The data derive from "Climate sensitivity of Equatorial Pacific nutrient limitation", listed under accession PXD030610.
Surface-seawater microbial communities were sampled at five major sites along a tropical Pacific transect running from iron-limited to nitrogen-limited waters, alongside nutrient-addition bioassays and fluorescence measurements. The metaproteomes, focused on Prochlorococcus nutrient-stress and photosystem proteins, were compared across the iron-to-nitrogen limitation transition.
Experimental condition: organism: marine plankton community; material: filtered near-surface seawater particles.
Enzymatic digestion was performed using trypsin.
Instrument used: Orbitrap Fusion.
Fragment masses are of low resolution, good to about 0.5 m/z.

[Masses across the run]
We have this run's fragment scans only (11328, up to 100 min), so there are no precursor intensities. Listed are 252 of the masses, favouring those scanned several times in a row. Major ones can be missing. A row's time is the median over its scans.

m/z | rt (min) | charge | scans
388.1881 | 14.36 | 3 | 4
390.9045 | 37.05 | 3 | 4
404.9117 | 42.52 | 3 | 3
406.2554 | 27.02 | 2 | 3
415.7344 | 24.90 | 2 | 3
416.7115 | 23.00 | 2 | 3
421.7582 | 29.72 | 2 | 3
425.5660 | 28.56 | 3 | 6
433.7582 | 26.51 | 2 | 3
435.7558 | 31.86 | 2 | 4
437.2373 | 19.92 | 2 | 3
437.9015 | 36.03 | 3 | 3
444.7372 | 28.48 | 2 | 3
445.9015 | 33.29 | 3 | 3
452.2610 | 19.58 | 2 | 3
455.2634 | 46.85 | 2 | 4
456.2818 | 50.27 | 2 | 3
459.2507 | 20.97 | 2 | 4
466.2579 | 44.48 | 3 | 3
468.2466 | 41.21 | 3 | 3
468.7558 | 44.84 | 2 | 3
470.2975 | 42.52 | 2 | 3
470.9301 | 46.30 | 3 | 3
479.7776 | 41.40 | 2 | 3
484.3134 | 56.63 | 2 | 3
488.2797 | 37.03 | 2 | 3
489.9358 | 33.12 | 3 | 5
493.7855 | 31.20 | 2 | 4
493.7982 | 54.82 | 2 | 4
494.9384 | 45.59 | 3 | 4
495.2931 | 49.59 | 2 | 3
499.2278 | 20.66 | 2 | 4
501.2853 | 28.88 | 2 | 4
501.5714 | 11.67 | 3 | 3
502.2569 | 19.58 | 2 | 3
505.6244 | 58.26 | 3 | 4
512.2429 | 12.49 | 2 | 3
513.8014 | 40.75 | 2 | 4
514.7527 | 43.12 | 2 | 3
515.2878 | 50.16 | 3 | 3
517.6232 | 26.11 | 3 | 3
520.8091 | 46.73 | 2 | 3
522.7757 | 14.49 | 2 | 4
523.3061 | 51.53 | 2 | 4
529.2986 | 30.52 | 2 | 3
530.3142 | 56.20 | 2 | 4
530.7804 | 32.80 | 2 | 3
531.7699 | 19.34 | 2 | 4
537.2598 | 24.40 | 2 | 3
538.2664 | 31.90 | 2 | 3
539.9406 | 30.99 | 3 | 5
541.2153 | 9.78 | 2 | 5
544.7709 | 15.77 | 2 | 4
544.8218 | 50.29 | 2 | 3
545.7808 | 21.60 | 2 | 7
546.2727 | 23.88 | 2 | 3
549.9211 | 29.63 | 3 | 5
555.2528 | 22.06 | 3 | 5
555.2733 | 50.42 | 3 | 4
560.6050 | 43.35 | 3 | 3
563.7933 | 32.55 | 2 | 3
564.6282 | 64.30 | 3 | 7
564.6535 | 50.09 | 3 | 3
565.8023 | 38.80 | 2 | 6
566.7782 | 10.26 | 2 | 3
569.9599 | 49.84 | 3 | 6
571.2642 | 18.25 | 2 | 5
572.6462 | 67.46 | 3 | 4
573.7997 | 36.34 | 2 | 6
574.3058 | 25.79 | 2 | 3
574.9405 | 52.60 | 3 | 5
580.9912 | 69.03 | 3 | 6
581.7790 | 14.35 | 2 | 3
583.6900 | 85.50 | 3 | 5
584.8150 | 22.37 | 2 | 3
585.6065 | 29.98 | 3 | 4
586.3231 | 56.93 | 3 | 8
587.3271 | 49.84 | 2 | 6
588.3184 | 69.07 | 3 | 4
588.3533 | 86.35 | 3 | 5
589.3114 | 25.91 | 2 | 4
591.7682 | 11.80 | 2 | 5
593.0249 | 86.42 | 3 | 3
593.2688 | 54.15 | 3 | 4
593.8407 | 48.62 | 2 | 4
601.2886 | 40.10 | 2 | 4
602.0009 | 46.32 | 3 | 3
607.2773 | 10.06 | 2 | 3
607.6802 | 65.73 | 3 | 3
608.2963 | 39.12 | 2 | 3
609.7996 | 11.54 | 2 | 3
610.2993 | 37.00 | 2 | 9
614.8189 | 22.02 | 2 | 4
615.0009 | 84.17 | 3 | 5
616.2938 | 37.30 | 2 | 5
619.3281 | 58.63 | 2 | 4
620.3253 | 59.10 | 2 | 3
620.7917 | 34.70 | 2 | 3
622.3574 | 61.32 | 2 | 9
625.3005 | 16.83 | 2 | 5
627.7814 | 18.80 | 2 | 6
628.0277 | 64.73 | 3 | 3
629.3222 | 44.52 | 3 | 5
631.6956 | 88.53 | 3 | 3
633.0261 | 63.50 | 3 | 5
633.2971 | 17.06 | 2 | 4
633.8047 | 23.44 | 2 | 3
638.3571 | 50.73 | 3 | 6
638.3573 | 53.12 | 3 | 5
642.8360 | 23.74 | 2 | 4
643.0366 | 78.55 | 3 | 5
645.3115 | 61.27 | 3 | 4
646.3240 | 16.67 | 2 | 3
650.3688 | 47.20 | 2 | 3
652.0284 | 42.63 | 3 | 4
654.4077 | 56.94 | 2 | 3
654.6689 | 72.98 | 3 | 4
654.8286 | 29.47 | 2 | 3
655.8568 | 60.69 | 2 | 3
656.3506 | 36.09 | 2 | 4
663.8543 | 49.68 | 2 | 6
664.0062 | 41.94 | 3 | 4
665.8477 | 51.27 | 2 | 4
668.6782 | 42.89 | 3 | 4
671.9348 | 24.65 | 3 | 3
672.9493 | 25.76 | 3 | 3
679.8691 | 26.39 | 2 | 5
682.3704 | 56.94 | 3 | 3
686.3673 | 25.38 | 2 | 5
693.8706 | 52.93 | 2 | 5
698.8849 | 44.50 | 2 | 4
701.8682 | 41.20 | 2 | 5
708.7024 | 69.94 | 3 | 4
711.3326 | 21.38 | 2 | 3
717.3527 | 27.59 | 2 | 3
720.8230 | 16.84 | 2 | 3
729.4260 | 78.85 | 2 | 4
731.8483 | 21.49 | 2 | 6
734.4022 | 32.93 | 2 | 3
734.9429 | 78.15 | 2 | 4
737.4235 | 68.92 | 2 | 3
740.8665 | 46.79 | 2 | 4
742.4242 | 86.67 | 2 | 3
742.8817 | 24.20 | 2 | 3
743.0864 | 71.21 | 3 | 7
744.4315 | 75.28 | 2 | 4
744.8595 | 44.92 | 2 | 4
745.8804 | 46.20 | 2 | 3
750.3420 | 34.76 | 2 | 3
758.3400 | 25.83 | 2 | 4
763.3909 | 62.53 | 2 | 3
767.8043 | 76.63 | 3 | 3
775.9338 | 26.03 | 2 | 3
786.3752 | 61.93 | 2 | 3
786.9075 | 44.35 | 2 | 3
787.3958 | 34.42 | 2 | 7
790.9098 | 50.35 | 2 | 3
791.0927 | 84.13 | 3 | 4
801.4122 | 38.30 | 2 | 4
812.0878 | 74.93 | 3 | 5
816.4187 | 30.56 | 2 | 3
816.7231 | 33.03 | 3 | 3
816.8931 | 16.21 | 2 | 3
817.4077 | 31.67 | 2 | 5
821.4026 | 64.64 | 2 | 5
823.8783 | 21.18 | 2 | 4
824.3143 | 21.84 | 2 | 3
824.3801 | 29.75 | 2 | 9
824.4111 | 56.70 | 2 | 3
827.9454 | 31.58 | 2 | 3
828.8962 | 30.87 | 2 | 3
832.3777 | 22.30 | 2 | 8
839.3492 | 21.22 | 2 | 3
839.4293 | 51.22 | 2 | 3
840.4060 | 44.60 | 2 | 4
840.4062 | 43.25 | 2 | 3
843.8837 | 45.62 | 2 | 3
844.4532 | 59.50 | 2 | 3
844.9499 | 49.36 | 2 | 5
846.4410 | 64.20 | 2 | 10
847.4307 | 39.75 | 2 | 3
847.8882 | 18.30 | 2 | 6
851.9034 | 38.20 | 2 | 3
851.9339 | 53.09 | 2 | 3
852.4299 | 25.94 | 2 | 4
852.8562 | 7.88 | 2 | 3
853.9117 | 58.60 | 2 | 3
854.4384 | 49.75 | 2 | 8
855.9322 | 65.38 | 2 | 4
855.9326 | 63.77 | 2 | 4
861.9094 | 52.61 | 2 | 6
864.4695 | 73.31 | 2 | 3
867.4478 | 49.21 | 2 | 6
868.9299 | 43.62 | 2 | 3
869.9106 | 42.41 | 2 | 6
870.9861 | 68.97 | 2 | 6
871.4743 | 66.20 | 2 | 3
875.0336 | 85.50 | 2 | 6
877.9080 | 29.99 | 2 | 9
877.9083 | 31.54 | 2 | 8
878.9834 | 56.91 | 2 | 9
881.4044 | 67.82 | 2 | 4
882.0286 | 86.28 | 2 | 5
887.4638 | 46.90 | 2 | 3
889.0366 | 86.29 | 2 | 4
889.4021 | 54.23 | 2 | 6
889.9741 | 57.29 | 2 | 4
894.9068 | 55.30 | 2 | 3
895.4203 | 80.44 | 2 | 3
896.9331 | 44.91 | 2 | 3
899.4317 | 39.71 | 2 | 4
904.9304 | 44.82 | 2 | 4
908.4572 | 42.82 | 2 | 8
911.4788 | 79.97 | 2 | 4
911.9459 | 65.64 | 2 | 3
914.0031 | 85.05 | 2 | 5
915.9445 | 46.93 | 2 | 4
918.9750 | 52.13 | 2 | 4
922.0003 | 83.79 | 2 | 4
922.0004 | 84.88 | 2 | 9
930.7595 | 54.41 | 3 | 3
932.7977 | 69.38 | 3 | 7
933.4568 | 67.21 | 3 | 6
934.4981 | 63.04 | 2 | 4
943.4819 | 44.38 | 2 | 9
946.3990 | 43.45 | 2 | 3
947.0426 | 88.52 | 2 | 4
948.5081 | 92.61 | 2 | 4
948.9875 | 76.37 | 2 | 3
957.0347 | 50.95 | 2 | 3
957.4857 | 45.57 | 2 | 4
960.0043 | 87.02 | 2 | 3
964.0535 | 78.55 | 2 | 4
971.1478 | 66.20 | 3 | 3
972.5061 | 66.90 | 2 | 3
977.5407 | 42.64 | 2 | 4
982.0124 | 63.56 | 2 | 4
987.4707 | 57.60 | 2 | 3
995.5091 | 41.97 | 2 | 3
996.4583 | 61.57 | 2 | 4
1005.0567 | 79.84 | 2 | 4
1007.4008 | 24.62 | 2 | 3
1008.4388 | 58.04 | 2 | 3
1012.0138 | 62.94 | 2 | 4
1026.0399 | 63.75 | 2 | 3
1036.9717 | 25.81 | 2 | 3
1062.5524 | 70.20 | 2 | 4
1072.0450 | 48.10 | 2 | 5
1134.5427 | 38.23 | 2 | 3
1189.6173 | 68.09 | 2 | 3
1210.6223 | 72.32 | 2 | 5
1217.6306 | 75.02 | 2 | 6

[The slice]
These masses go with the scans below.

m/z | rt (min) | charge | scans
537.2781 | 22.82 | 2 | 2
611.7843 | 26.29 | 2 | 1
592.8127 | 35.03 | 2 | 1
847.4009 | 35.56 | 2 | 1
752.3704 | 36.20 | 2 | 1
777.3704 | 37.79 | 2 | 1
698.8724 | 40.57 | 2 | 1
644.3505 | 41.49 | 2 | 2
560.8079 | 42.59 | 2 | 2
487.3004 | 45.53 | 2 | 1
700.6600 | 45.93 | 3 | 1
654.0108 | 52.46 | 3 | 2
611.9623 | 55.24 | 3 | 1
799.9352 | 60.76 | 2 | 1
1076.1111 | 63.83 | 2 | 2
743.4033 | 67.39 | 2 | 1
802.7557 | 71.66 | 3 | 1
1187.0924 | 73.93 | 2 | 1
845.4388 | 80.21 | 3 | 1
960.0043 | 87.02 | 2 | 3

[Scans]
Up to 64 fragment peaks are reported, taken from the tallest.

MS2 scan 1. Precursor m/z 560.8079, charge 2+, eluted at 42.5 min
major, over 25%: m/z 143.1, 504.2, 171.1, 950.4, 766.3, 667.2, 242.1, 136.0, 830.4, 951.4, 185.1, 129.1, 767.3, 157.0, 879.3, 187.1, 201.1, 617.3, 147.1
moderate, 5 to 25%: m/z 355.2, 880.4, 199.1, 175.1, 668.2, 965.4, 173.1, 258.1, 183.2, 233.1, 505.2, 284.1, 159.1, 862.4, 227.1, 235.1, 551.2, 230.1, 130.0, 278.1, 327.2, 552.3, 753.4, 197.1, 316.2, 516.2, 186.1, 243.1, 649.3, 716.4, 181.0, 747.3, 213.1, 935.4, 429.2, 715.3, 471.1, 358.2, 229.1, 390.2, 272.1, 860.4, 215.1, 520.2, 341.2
Fragment matches: 147.1 is y(1), 278.1 is y(2), 504.2 is y(4), 667.2 is y(5), 766.3 is y(6), 879.3 is y(7), 950.4 is y(8), 171.1 is b(2), 242.1 is b(3), 355.2 is b(4), 617.3 is b(6), 129.1 is y(1)-H2O, 649.3 is y(5)-H2O, 862.4 is y(7)-NH3, 143.1 is a(2), 327.2 is a(4), 136.0 is Imm-Y, 505.2 is y(4) M+1, 668.2 is y(5) M+1, 767.3 is y(6) M+1, 880.4 is y(7) M+1, 951.4 is y(8) M+1
Interpretation: AVALVYPEMK
Match probability: 99%

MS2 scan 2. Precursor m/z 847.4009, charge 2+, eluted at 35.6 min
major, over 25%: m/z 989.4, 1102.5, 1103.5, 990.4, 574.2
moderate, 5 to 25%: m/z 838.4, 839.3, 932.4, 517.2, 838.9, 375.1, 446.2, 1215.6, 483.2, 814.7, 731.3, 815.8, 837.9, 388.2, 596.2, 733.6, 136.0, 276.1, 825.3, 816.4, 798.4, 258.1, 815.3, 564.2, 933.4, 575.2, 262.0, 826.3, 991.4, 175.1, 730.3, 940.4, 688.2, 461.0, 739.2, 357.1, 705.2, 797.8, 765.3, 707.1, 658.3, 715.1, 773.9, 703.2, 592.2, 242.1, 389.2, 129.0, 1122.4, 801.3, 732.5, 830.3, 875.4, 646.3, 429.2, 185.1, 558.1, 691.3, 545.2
Fragment matches: 276.1 is y(2), 375.1 is y(3), 446.2 is y(4), 517.2 is y(5), 703.2 is y(7), 875.4 is y(9), 932.4 is y(10), 989.4 is y(11), 1102.5 is y(12), 1215.6 is y(13), 592.2 is b(5), 705.2 is b(6), 129.0 is y(1)-H2O, 258.1 is y(2)-H2O, 461.0 is b(4)-H2O, 574.2 is b(5)-H2O, 564.2 is a(5), 429.2 is y(4)-NH3 or y(9)-H2O²⁺, 801.3 is b(8)-H2O or y(8)-NH3, 838.4 is parent-H2O²⁺, 575.2 is b(5)-H2O M+1, 933.4 is y(10) M+1, 990.4 is y(11) M+1, 1103.5 is y(12) M+1
Interpretation: GC[Carbamidomethyl]C[Carbamidomethyl]TIIGGGDSVAAVEK
Match probability: 99%

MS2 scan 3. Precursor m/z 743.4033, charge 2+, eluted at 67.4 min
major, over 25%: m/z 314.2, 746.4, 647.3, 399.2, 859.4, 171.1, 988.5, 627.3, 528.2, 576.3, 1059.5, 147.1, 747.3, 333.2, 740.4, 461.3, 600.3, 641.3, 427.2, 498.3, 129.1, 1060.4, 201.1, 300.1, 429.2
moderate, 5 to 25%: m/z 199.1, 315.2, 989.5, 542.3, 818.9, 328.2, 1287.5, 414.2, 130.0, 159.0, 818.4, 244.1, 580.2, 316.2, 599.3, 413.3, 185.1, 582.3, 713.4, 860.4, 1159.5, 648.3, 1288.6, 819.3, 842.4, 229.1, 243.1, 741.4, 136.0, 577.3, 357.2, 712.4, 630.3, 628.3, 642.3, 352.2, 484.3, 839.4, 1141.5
Fragment matches: 576.3 is y(4), 647.3 is y(5), 746.4 is y(6), 859.4 is y(7), 988.5 is y(8), 1059.5 is y(9), 1287.5 is y(11), 199.1 is b(2), 314.2 is b(3), 427.2 is b(4), 498.3 is b(5), 627.3 is b(6), 740.4 is b(7), 839.4 is b(8), 630.3 is y(5)-NH3, 171.1 is a(2), 399.2 is a(4), 599.3 is a(6), 159.0 is Imm-W, 577.3 is y(4) M+1, 628.3 is b(6) M+1, 648.3 is y(5) M+1, 741.4 is b(7) M+1, 747.3 is y(6) M+1, 860.4 is y(7) M+1, 989.5 is y(8) M+1, 1060.4 is y(9) M+1, 1288.6 is y(11) M+1
Interpretation: VVDLAEIVAKNWE
Match probability: 99%

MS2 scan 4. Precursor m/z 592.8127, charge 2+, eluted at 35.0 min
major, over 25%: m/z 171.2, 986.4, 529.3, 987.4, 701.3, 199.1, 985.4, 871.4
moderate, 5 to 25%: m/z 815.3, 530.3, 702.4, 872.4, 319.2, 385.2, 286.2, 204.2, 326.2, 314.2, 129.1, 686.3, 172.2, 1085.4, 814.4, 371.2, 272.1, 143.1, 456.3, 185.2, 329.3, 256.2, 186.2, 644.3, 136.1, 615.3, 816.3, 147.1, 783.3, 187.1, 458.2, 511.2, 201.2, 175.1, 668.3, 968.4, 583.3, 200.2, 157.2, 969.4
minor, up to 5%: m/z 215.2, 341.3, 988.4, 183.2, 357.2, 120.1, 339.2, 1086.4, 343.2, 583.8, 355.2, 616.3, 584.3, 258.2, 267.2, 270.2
Fragment matches: 147.1 is y(1), 204.2 is y(2), 319.2 is y(3), 529.3 is y(5), 644.3 is y(6), 701.3 is y(7), 814.4 is y(8), 871.4 is y(9), 986.4 is y(10), 1085.4 is y(11), 199.1 is b(2), 314.2 is b(3), 371.2 is b(4), 129.1 is y(1)-H2O, 511.2 is y(5)-H2O, 968.4 is y(10)-H2O, 171.2 is a(2), 286.2 is a(3), 343.2 is a(4), 456.3 is a(5), 583.8 is parent-H2O²⁺, 530.3 is y(5) M+1, 702.4 is y(7) M+1, 872.4 is y(9) M+1, 987.4 is y(10) M+1, 1086.4 is y(11) M+1
Interpretation: VVDGLGN[Deamidated]PIDGK
Match probability: 98%

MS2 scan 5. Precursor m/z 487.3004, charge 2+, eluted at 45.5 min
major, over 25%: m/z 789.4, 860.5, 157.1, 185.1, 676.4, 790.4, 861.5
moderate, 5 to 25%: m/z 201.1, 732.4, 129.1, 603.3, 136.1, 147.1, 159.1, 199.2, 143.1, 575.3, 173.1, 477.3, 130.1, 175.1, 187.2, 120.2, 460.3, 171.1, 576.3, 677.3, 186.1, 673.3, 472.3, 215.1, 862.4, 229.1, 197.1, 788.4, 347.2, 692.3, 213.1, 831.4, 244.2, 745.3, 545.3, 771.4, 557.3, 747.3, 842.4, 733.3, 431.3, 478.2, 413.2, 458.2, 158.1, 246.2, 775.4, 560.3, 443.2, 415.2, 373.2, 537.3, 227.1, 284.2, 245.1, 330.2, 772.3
Fragment matches: 147.1 is y(1), 246.2 is y(2), 347.2 is y(3), 460.3 is y(4), 575.3 is y(5), 676.4 is y(6), 789.4 is y(7), 860.5 is y(8), 185.1 is b(2), 129.1 is y(1)-H2O, 229.1 is y(2)-NH3, 330.2 is y(3)-NH3, 443.2 is y(4)-NH3, 557.3 is y(5)-H2O, 771.4 is y(7)-H2O, 157.1 is a(2), 677.3 is y(6) M+1, 790.4 is y(7) M+1, 861.5 is y(8) M+1
Interpretation: IALTDITVK
Match probability: 99%

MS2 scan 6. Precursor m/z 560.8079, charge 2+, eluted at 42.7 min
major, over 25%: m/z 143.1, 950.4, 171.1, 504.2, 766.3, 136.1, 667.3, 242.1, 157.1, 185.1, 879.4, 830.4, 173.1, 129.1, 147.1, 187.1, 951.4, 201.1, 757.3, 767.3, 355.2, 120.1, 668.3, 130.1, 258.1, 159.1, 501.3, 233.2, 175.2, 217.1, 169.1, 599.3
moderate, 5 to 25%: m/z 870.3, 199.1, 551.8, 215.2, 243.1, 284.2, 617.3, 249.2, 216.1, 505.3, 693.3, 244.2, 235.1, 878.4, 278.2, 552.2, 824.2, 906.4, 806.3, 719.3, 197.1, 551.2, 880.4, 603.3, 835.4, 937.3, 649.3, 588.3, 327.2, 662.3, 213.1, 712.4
Same precursor as scan 1 and at about the same time. The peaks in common include that scan's b(6), y(1), y(2), y(4), y(5), y(6), y(7) and y(8).
Fragment matches: 147.1 is y(1), 278.2 is y(2), 504.2 is y(4), 667.3 is y(5), 766.3 is y(6), 879.4 is y(7), 950.4 is y(8), 171.1 is b(2), 242.1 is b(3), 355.2 is b(4), 617.3 is b(6), 129.1 is y(1)-H2O, 649.3 is y(5)-H2O, 599.3 is b(6)-H2O, 143.1 is a(2), 327.2 is a(4), 551.8 is parent-H2O²⁺, 136.1 is Imm-Y, 505.3 is y(4) M+1, 668.3 is y(5) M+1, 767.3 is y(6) M+1, 880.4 is y(7) M+1, 951.4 is y(8) M+1
Interpretation: AVALVYPEMK
Match probability: 99%

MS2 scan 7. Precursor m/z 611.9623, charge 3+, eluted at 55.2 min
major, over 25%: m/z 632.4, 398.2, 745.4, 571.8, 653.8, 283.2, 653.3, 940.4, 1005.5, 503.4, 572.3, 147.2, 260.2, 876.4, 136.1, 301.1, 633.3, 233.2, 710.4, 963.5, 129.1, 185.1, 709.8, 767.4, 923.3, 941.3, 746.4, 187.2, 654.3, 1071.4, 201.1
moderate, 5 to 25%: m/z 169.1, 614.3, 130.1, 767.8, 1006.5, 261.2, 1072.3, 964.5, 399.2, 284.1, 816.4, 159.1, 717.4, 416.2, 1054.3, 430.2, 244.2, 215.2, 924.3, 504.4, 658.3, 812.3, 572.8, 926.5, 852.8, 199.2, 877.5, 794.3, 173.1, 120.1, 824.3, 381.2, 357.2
Fragment matches: none made
Interpretation: no confident match

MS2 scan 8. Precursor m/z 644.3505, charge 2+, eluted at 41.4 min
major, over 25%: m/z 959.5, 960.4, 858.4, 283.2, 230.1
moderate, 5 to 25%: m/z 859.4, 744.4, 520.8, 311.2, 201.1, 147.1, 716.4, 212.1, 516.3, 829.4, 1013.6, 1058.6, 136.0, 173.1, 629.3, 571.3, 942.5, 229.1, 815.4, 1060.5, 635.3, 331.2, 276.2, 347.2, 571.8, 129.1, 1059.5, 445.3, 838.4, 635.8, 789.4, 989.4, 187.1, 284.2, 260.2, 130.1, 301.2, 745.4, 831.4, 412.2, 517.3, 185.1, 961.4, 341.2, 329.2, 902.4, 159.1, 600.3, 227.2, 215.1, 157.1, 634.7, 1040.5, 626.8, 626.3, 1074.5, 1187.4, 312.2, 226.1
Fragment matches: 147.1 is y(1), 260.2 is y(2), 331.2 is y(3), 445.3 is y(4), 516.3 is y(5), 629.3 is y(6), 744.4 is y(7), 858.4 is y(8), 959.5 is y(9), 1058.6 is y(10), 230.1 is b(3), 329.2 is b(4), 942.5 is y(9)-NH3, 1040.5 is y(10)-H2O, 212.1 is b(3)-H2O, 311.2 is b(4)-H2O, 412.2 is b(5)-H2O, 301.2 is a(4), 815.4 is a(9), 129.1 is b(2) or y(1)-H2O, 635.3 is parent-H2O²⁺, 517.3 is y(5) M+1, 745.4 is y(7) M+1, 859.4 is y(8) M+1, 960.4 is y(9) M+1, 1059.5 is y(10) M+1
Interpretation: AGTVTNDIANAIK
Match probability: 99%

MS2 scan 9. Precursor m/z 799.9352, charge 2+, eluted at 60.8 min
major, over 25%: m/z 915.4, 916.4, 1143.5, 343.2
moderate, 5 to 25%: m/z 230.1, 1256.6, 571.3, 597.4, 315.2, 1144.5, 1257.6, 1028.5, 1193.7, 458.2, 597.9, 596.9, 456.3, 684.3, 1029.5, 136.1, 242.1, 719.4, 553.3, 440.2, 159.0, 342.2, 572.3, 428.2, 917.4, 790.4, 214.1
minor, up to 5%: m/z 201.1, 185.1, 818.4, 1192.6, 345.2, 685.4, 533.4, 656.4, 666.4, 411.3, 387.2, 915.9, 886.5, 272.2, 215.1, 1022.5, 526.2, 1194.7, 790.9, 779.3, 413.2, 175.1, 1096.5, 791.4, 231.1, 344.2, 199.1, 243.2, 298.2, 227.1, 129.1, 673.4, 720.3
Fragment matches: 175.1 is y(1), 345.2 is y(3), 533.4 is y(5), 719.4 is y(7), 818.4 is y(8), 915.4 is y(9), 1028.5 is y(10), 1143.5 is y(11), 1256.6 is y(12), 159.0 is b(2), 230.1 is b(3), 343.2 is b(4), 456.3 is b(5), 571.3 is b(6), 684.3 is b(7), 214.1 is y(2)-H2O, 553.3 is b(6)-H2O, 666.4 is b(7)-H2O, 315.2 is a(4), 428.2 is a(5), 656.4 is a(7), 458.2 is y(4)-H2O or y(9)²⁺, 790.9 is parent-H2O²⁺, 720.3 is y(7) M+1, 1029.5 is y(10) M+1, 1144.5 is y(11) M+1, 1257.6 is y(12) M+1
Interpretation: TGAIIDIPVGQ[Deamidated]GMLGR
Match probability: 95%

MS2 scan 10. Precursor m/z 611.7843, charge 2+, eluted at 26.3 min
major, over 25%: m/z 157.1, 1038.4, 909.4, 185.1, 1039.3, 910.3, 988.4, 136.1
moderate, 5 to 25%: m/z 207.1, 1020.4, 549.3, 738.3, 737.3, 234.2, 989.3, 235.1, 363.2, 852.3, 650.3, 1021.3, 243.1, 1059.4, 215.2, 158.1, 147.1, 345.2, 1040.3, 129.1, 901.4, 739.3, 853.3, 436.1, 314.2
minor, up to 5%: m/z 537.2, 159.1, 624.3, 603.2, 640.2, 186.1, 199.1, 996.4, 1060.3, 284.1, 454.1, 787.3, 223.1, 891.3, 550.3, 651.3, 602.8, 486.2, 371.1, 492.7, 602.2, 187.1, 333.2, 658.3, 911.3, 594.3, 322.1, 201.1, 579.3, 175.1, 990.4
Fragment matches: 147.1 is y(1), 234.2 is y(2), 363.2 is y(3), 549.3 is y(4), 650.3 is y(5), 737.3 is y(6), 852.3 is y(7), 909.4 is y(8), 1038.4 is y(9), 185.1 is b(2), 314.2 is b(3), 371.1 is b(4), 486.2 is b(5), 129.1 is y(1)-H2O, 345.2 is y(3)-H2O, 891.3 is y(8)-H2O, 1020.4 is y(9)-H2O, 157.1 is a(2), 602.8 is parent-H2O²⁺, 550.3 is y(4) M+1, 651.3 is y(5) M+1, 853.3 is y(7) M+1, 910.3 is y(8) M+1, 1039.3 is y(9) M+1
Interpretation: ALEGDSTWESK
Match probability: 99%

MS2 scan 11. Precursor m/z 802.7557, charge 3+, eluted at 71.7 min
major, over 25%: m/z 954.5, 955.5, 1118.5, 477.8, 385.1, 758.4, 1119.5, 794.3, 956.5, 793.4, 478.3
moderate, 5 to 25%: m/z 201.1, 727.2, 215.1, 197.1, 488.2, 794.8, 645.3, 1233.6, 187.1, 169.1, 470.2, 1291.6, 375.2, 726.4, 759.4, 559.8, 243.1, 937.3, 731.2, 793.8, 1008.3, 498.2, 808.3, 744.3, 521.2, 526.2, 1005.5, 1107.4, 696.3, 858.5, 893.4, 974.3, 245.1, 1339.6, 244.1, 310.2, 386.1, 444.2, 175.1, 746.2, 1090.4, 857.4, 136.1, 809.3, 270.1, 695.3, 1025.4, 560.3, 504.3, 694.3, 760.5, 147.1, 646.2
Fragment matches: none made
Interpretation: no peptide assigned

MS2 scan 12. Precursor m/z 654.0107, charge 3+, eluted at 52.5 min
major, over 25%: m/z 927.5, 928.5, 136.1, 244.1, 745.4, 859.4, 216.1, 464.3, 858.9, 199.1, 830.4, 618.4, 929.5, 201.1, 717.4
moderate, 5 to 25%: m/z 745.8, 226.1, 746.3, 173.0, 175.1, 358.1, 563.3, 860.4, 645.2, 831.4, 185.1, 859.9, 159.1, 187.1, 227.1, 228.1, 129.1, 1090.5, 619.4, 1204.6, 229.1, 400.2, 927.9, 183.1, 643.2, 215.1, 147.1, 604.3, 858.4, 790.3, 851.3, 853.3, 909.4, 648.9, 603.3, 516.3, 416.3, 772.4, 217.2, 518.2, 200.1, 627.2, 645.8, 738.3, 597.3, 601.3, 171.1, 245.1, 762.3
Fragment matches: 175.1 is y(1), 416.3 is y(3), 618.4 is y(5), 717.4 is y(6), 927.5 is y(8), 464.3 is y(8)²⁺, 1090.5 is y(9), 1204.6 is y(10), 603.3 is y(10)²⁺, 745.4 is y(13)²⁺, 859.4 is y(16)²⁺, 244.1 is b(2), 358.1 is b(4), 643.2 is b(7), 601.3 is y(5)-NH3, 226.1 is b(2)-H2O, 738.3 is b(8)-H2O, 216.1 is a(2), 830.4 is y(7) or y(15)²⁺, 136.1 is Imm-Y
Interpretation: NEGGIGDINYPLVSDLKR
Match probability: 99%

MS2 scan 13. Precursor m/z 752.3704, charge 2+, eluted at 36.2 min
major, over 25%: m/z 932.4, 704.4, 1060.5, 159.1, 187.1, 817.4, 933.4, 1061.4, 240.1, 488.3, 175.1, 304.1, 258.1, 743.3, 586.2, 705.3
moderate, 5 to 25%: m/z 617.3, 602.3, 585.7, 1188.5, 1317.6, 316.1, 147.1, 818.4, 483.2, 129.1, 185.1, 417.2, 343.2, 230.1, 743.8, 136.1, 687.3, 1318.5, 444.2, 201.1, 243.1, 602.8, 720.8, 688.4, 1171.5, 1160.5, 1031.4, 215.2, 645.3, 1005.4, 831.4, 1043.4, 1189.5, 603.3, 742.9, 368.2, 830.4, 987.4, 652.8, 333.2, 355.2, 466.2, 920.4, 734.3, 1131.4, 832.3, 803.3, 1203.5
Fragment matches: 175.1 is y(1), 304.1 is y(2), 417.2 is y(3), 488.3 is y(4), 617.3 is y(5), 704.4 is y(6), 817.4 is y(7), 932.4 is y(8), 1060.5 is y(9), 1188.5 is y(10), 1317.6 is y(11), 187.1 is b(2), 316.1 is b(3), 444.2 is b(4), 1171.5 is y(10)-NH3, 159.1 is a(2), 687.3 is b(6) or y(6)-NH3, 743.3 is parent-H2O²⁺, 705.3 is y(6) M+1, 818.4 is y(7) M+1, 933.4 is y(8) M+1, 1061.4 is y(9) M+1, 1189.5 is y(10) M+1, 1318.5 is y(11) M+1
Interpretation: SVEQQDLSEAIER
Match probability: 99%

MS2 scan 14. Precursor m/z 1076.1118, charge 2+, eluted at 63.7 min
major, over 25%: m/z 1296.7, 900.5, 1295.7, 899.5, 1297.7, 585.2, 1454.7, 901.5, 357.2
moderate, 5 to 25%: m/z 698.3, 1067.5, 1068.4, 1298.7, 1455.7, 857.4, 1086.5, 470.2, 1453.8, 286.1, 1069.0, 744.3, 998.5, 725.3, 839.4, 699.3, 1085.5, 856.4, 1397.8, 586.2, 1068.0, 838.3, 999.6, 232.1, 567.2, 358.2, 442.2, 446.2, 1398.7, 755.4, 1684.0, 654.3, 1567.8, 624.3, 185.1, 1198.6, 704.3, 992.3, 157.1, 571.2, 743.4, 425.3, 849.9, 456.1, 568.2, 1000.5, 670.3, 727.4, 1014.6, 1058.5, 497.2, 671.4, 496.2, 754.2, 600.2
Fragment matches: 232.1 is y(2), 446.2 is y(4), 899.5 is y(9), 998.5 is y(10), 1085.5 is y(11), 1198.6 is y(12), 1295.7 is y(13), 286.1 is b(3), 357.2 is b(4), 496.2 is b(5)-NH3, 838.3 is b(9)-NH3, 600.2 is a(6), 358.2 is b(4) M+1, 999.6 is y(10) M+1
Interpretation: GVEARDLGGPISVPVGISTLGR as its M+1 isotope
Match probability: 90%

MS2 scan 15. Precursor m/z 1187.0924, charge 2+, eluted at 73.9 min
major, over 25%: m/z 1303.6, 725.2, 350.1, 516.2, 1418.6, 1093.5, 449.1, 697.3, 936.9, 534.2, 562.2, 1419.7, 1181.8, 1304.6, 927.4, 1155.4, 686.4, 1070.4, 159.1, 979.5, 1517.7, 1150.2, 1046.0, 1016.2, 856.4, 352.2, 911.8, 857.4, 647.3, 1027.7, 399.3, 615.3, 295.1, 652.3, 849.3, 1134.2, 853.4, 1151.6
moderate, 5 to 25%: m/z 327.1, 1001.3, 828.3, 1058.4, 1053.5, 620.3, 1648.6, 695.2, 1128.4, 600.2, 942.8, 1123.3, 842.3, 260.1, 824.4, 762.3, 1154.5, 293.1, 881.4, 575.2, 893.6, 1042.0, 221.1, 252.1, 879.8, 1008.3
Fragment matches: 260.1 is y(2), 516.2 is y(4), 615.3 is y(5), 686.4 is y(6), 849.3 is y(7), 1093.5 is y(9), 1303.6 is y(11), 652.3 is y(11)²⁺, 1418.6 is y(12), 1517.7 is y(13), 221.1 is b(2), 350.1 is b(3), 449.1 is b(4), 562.2 is b(5), 725.2 is b(6), 856.4 is b(7), 1070.4 is b(9), 534.2 is a(5), 697.3 is a(6), 828.3 is a(7), 927.4 is a(8), 1304.6 is y(11) M+1, 1419.7 is y(12) M+1
Interpretation: GYEVLYMVDPIDEYAVQQLK
Match probability: 99%

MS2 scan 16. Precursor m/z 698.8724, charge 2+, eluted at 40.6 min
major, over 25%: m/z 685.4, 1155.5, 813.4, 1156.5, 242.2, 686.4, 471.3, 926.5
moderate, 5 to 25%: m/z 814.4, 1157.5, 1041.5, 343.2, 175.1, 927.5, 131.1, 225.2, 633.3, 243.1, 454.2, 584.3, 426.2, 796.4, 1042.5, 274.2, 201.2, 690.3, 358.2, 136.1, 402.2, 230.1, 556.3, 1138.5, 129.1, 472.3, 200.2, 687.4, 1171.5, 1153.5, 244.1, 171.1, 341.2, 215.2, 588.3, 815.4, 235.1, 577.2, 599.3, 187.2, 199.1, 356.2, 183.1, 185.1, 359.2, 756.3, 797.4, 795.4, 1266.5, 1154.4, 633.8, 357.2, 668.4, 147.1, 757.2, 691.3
Fragment matches: 175.1 is y(1), 274.2 is y(2), 402.2 is y(3), 588.3 is y(4), 685.4 is y(5), 343.2 is y(5)²⁺, 813.4 is y(6), 926.5 is y(7), 1041.5 is y(8), 1155.5 is y(9), 242.2 is b(2), 356.2 is b(3), 471.3 is b(4), 584.3 is b(5), 668.4 is y(5)-NH3, 795.4 is y(6)-H2O, 796.4 is y(6)-NH3, 1266.5 is y(10)-NH3, 633.3 is y(10)-H2O²⁺, 225.2 is b(2)-NH3, 454.2 is b(4)-NH3, 556.3 is a(5), 472.3 is b(4) M+1, 686.4 is y(5) M+1, 797.4 is y(6)-NH3 M+1, 814.4 is y(6) M+1, 927.5 is y(7) M+1, 1042.5 is y(8) M+1, 1156.5 is y(9) M+1
Interpretation: IQNDIQPWQVR
Match probability: 90%
Runners-up: LQNDIQPWQVR, probability 5%

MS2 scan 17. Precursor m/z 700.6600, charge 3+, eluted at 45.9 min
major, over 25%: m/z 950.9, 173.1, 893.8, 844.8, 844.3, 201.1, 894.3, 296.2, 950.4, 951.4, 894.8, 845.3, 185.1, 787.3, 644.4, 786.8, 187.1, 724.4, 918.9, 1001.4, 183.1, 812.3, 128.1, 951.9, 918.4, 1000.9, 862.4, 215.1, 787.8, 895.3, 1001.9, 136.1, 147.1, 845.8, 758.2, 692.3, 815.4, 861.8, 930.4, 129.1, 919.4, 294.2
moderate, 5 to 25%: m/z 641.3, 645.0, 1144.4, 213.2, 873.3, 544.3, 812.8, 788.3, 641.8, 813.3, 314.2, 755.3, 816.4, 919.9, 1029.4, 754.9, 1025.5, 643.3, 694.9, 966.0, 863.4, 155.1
Fragment matches: 147.1 is y(1), 294.2 is y(2), 641.3 is y(5), 815.4 is y(7), 930.4 is y(8), 1029.4 is y(9), 1144.4 is y(10), 758.2 is y(13)²⁺, 787.3 is y(14)²⁺, 844.8 is y(15)²⁺, 893.8 is y(16)²⁺, 950.9 is y(17)²⁺, 1001.4 is y(18)²⁺, 201.1 is b(2), 314.2 is b(3), 643.3 is b(12)²⁺, 296.2 is b(3)-H2O, 173.1 is a(2), 183.1 is b(2)-H2O or y(3)²⁺, 694.9 is parent-H2O³⁺, 816.4 is y(7) M+1
Interpretation: VTLVDGSFHDVDSSEM[Oxidation]AFK
Match probability: 99%

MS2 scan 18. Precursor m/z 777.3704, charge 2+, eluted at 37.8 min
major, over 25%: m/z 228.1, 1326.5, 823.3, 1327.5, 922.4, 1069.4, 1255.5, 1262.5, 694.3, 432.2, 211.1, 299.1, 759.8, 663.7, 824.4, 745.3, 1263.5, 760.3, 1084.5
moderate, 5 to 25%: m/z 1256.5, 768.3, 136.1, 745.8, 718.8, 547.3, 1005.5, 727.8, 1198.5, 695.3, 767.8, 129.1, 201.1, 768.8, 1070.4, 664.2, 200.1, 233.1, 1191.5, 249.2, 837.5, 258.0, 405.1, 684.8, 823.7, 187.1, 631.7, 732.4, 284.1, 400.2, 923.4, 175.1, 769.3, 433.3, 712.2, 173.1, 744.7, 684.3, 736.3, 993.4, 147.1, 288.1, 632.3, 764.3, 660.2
Fragment matches: 175.1 is y(1), 288.1 is y(2), 432.2 is y(4), 547.3 is y(5), 694.3 is y(6), 823.3 is y(7), 922.4 is y(8), 1069.4 is y(9), 1198.5 is y(10), 1255.5 is y(11), 1326.5 is y(12), 663.7 is y(12)²⁺, 727.8 is y(13)²⁺, 228.1 is b(2), 299.1 is b(3), 632.3 is b(6), 211.1 is b(2)-NH3, 1191.5 is b(11)-H2O, 200.1 is a(2), 768.3 is parent-H2O²⁺, 433.3 is y(4) M+1, 695.3 is y(6) M+1, 923.4 is y(8) M+1, 1070.4 is y(9) M+1, 1256.5 is y(11) M+1, 1327.5 is y(12) M+1
Interpretation: VQAGEM[Oxidation]VEFDSGLR
Match probability: 99%

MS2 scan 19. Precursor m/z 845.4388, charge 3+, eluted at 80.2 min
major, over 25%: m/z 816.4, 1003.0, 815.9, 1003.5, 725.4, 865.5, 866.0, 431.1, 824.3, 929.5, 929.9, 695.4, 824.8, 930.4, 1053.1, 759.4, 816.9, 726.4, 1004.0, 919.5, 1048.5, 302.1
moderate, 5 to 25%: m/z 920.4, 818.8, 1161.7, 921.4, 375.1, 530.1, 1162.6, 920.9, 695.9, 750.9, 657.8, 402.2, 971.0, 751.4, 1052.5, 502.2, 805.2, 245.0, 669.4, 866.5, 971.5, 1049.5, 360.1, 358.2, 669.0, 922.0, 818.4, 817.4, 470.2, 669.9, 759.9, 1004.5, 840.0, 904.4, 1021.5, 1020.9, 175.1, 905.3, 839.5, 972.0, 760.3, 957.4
Fragment matches: 175.1 is y(1), 402.2 is y(3), 725.4 is y(6), 919.5 is y(8), 1048.5 is y(9), 1161.7 is y(10), 695.4 is y(12)²⁺, 759.4 is y(13)²⁺, 816.4 is y(14)²⁺, 865.5 is y(15)²⁺, 929.5 is y(16)²⁺, 1003.0 is y(17)²⁺, 1052.5 is y(18)²⁺, 302.1 is b(3), 431.1 is b(4), 530.1 is b(5), 805.2 is b(7), 904.4 is b(8), 502.2 is a(5), 839.5 is parent-H2O³⁺, 726.4 is y(6) M+1, 1049.5 is y(9) M+1
Interpretation: ADDEVM[Oxidation]QVLQEVIEGHPILLNR
Match probability: 99%

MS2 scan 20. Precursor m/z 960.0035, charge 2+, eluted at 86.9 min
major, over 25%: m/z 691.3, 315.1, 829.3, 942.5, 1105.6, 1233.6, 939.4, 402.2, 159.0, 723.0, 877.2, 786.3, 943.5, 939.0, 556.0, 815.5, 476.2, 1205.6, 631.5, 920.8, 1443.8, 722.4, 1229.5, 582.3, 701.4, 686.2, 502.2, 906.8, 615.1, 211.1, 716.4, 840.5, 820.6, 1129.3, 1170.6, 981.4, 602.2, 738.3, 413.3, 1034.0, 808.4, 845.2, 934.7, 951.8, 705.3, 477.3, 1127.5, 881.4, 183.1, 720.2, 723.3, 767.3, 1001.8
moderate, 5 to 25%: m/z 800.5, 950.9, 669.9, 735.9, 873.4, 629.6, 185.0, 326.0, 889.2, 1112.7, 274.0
Fragment matches: 315.1 is y(3), 402.2 is y(4), 602.2 is y(6), 716.4 is y(7), 829.3 is y(8), 942.5 is y(9), 1105.6 is y(10), 1233.6 is y(11), 1443.8 is y(13), 722.4 is y(13)²⁺, 274.0 is b(2), 476.2 is b(4), 686.2 is b(6), 786.3 is a(7), 950.9 is parent-H2O²⁺, 943.5 is y(9) M+1
Interpretation: WSSDPIQYILNSLSPAK
Match probability: 99%

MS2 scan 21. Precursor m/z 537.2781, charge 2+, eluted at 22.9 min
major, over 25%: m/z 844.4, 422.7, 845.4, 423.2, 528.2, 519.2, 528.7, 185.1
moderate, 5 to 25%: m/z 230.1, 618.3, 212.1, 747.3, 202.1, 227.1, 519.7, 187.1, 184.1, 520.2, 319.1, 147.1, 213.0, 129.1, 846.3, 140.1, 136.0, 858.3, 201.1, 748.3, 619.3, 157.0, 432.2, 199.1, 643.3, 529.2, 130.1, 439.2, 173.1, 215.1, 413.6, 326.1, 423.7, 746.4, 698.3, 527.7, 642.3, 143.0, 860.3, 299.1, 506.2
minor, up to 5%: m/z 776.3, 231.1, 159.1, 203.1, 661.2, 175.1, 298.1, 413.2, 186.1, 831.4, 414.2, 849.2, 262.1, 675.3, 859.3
Fragment matches: 147.1 is y(1), 262.1 is y(2), 319.1 is y(3), 432.2 is y(4), 519.2 is y(5), 618.3 is y(6), 747.3 is y(7), 844.4 is y(8), 422.7 is y(8)²⁺, 230.1 is b(2), 642.3 is b(6), 129.1 is y(1)-H2O, 212.1 is b(2)-H2O, 439.2 is b(4)-NH3, 202.1 is a(2), 299.1 is a(3), 528.2 is parent-H2O²⁺, 619.3 is y(6) M+1, 748.3 is y(7) M+1, 845.4 is y(8) M+1
Interpretation: QTPEVSIGDK
Match probability: 99%

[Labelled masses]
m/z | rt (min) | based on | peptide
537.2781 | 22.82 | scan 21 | QTPEVSIGDK
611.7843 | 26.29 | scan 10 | ALEGDSTWESK
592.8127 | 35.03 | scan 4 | VVDGLGN[Deamidated]PIDGK
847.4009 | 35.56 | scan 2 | GC[Carbamidomethyl]C[Carbamidomethyl]TIIGGGDSVAAVEK
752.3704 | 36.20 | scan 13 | SVEQQDLSEAIER
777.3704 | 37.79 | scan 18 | VQAGEM[Oxidation]VEFDSGLR
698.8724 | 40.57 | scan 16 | IQNDIQPWQVR
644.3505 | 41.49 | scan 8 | AGTVTNDIANAIK
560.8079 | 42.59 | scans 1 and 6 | AVALVYPEMK
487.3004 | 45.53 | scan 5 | IALTDITVK
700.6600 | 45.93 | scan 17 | VTLVDGSFHDVDSSEM[Oxidation]AFK
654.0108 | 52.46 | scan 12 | NEGGIGDINYPLVSDLKR
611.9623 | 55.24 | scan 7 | unknown
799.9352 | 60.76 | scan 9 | TGAIIDIPVGQ[Deamidated]GMLGR
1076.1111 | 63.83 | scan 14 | GVEARDLGGPISVPVGISTLGR as its M+1 isotope
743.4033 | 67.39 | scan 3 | VVDLAEIVAKNWE
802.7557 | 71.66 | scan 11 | unknown
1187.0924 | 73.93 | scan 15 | GYEVLYMVDPIDEYAVQQLK
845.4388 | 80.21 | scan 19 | ADDEVM[Oxidation]QVLQEVIEGHPILLNR
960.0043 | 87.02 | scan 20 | WSSDPIQYILNSLSPAK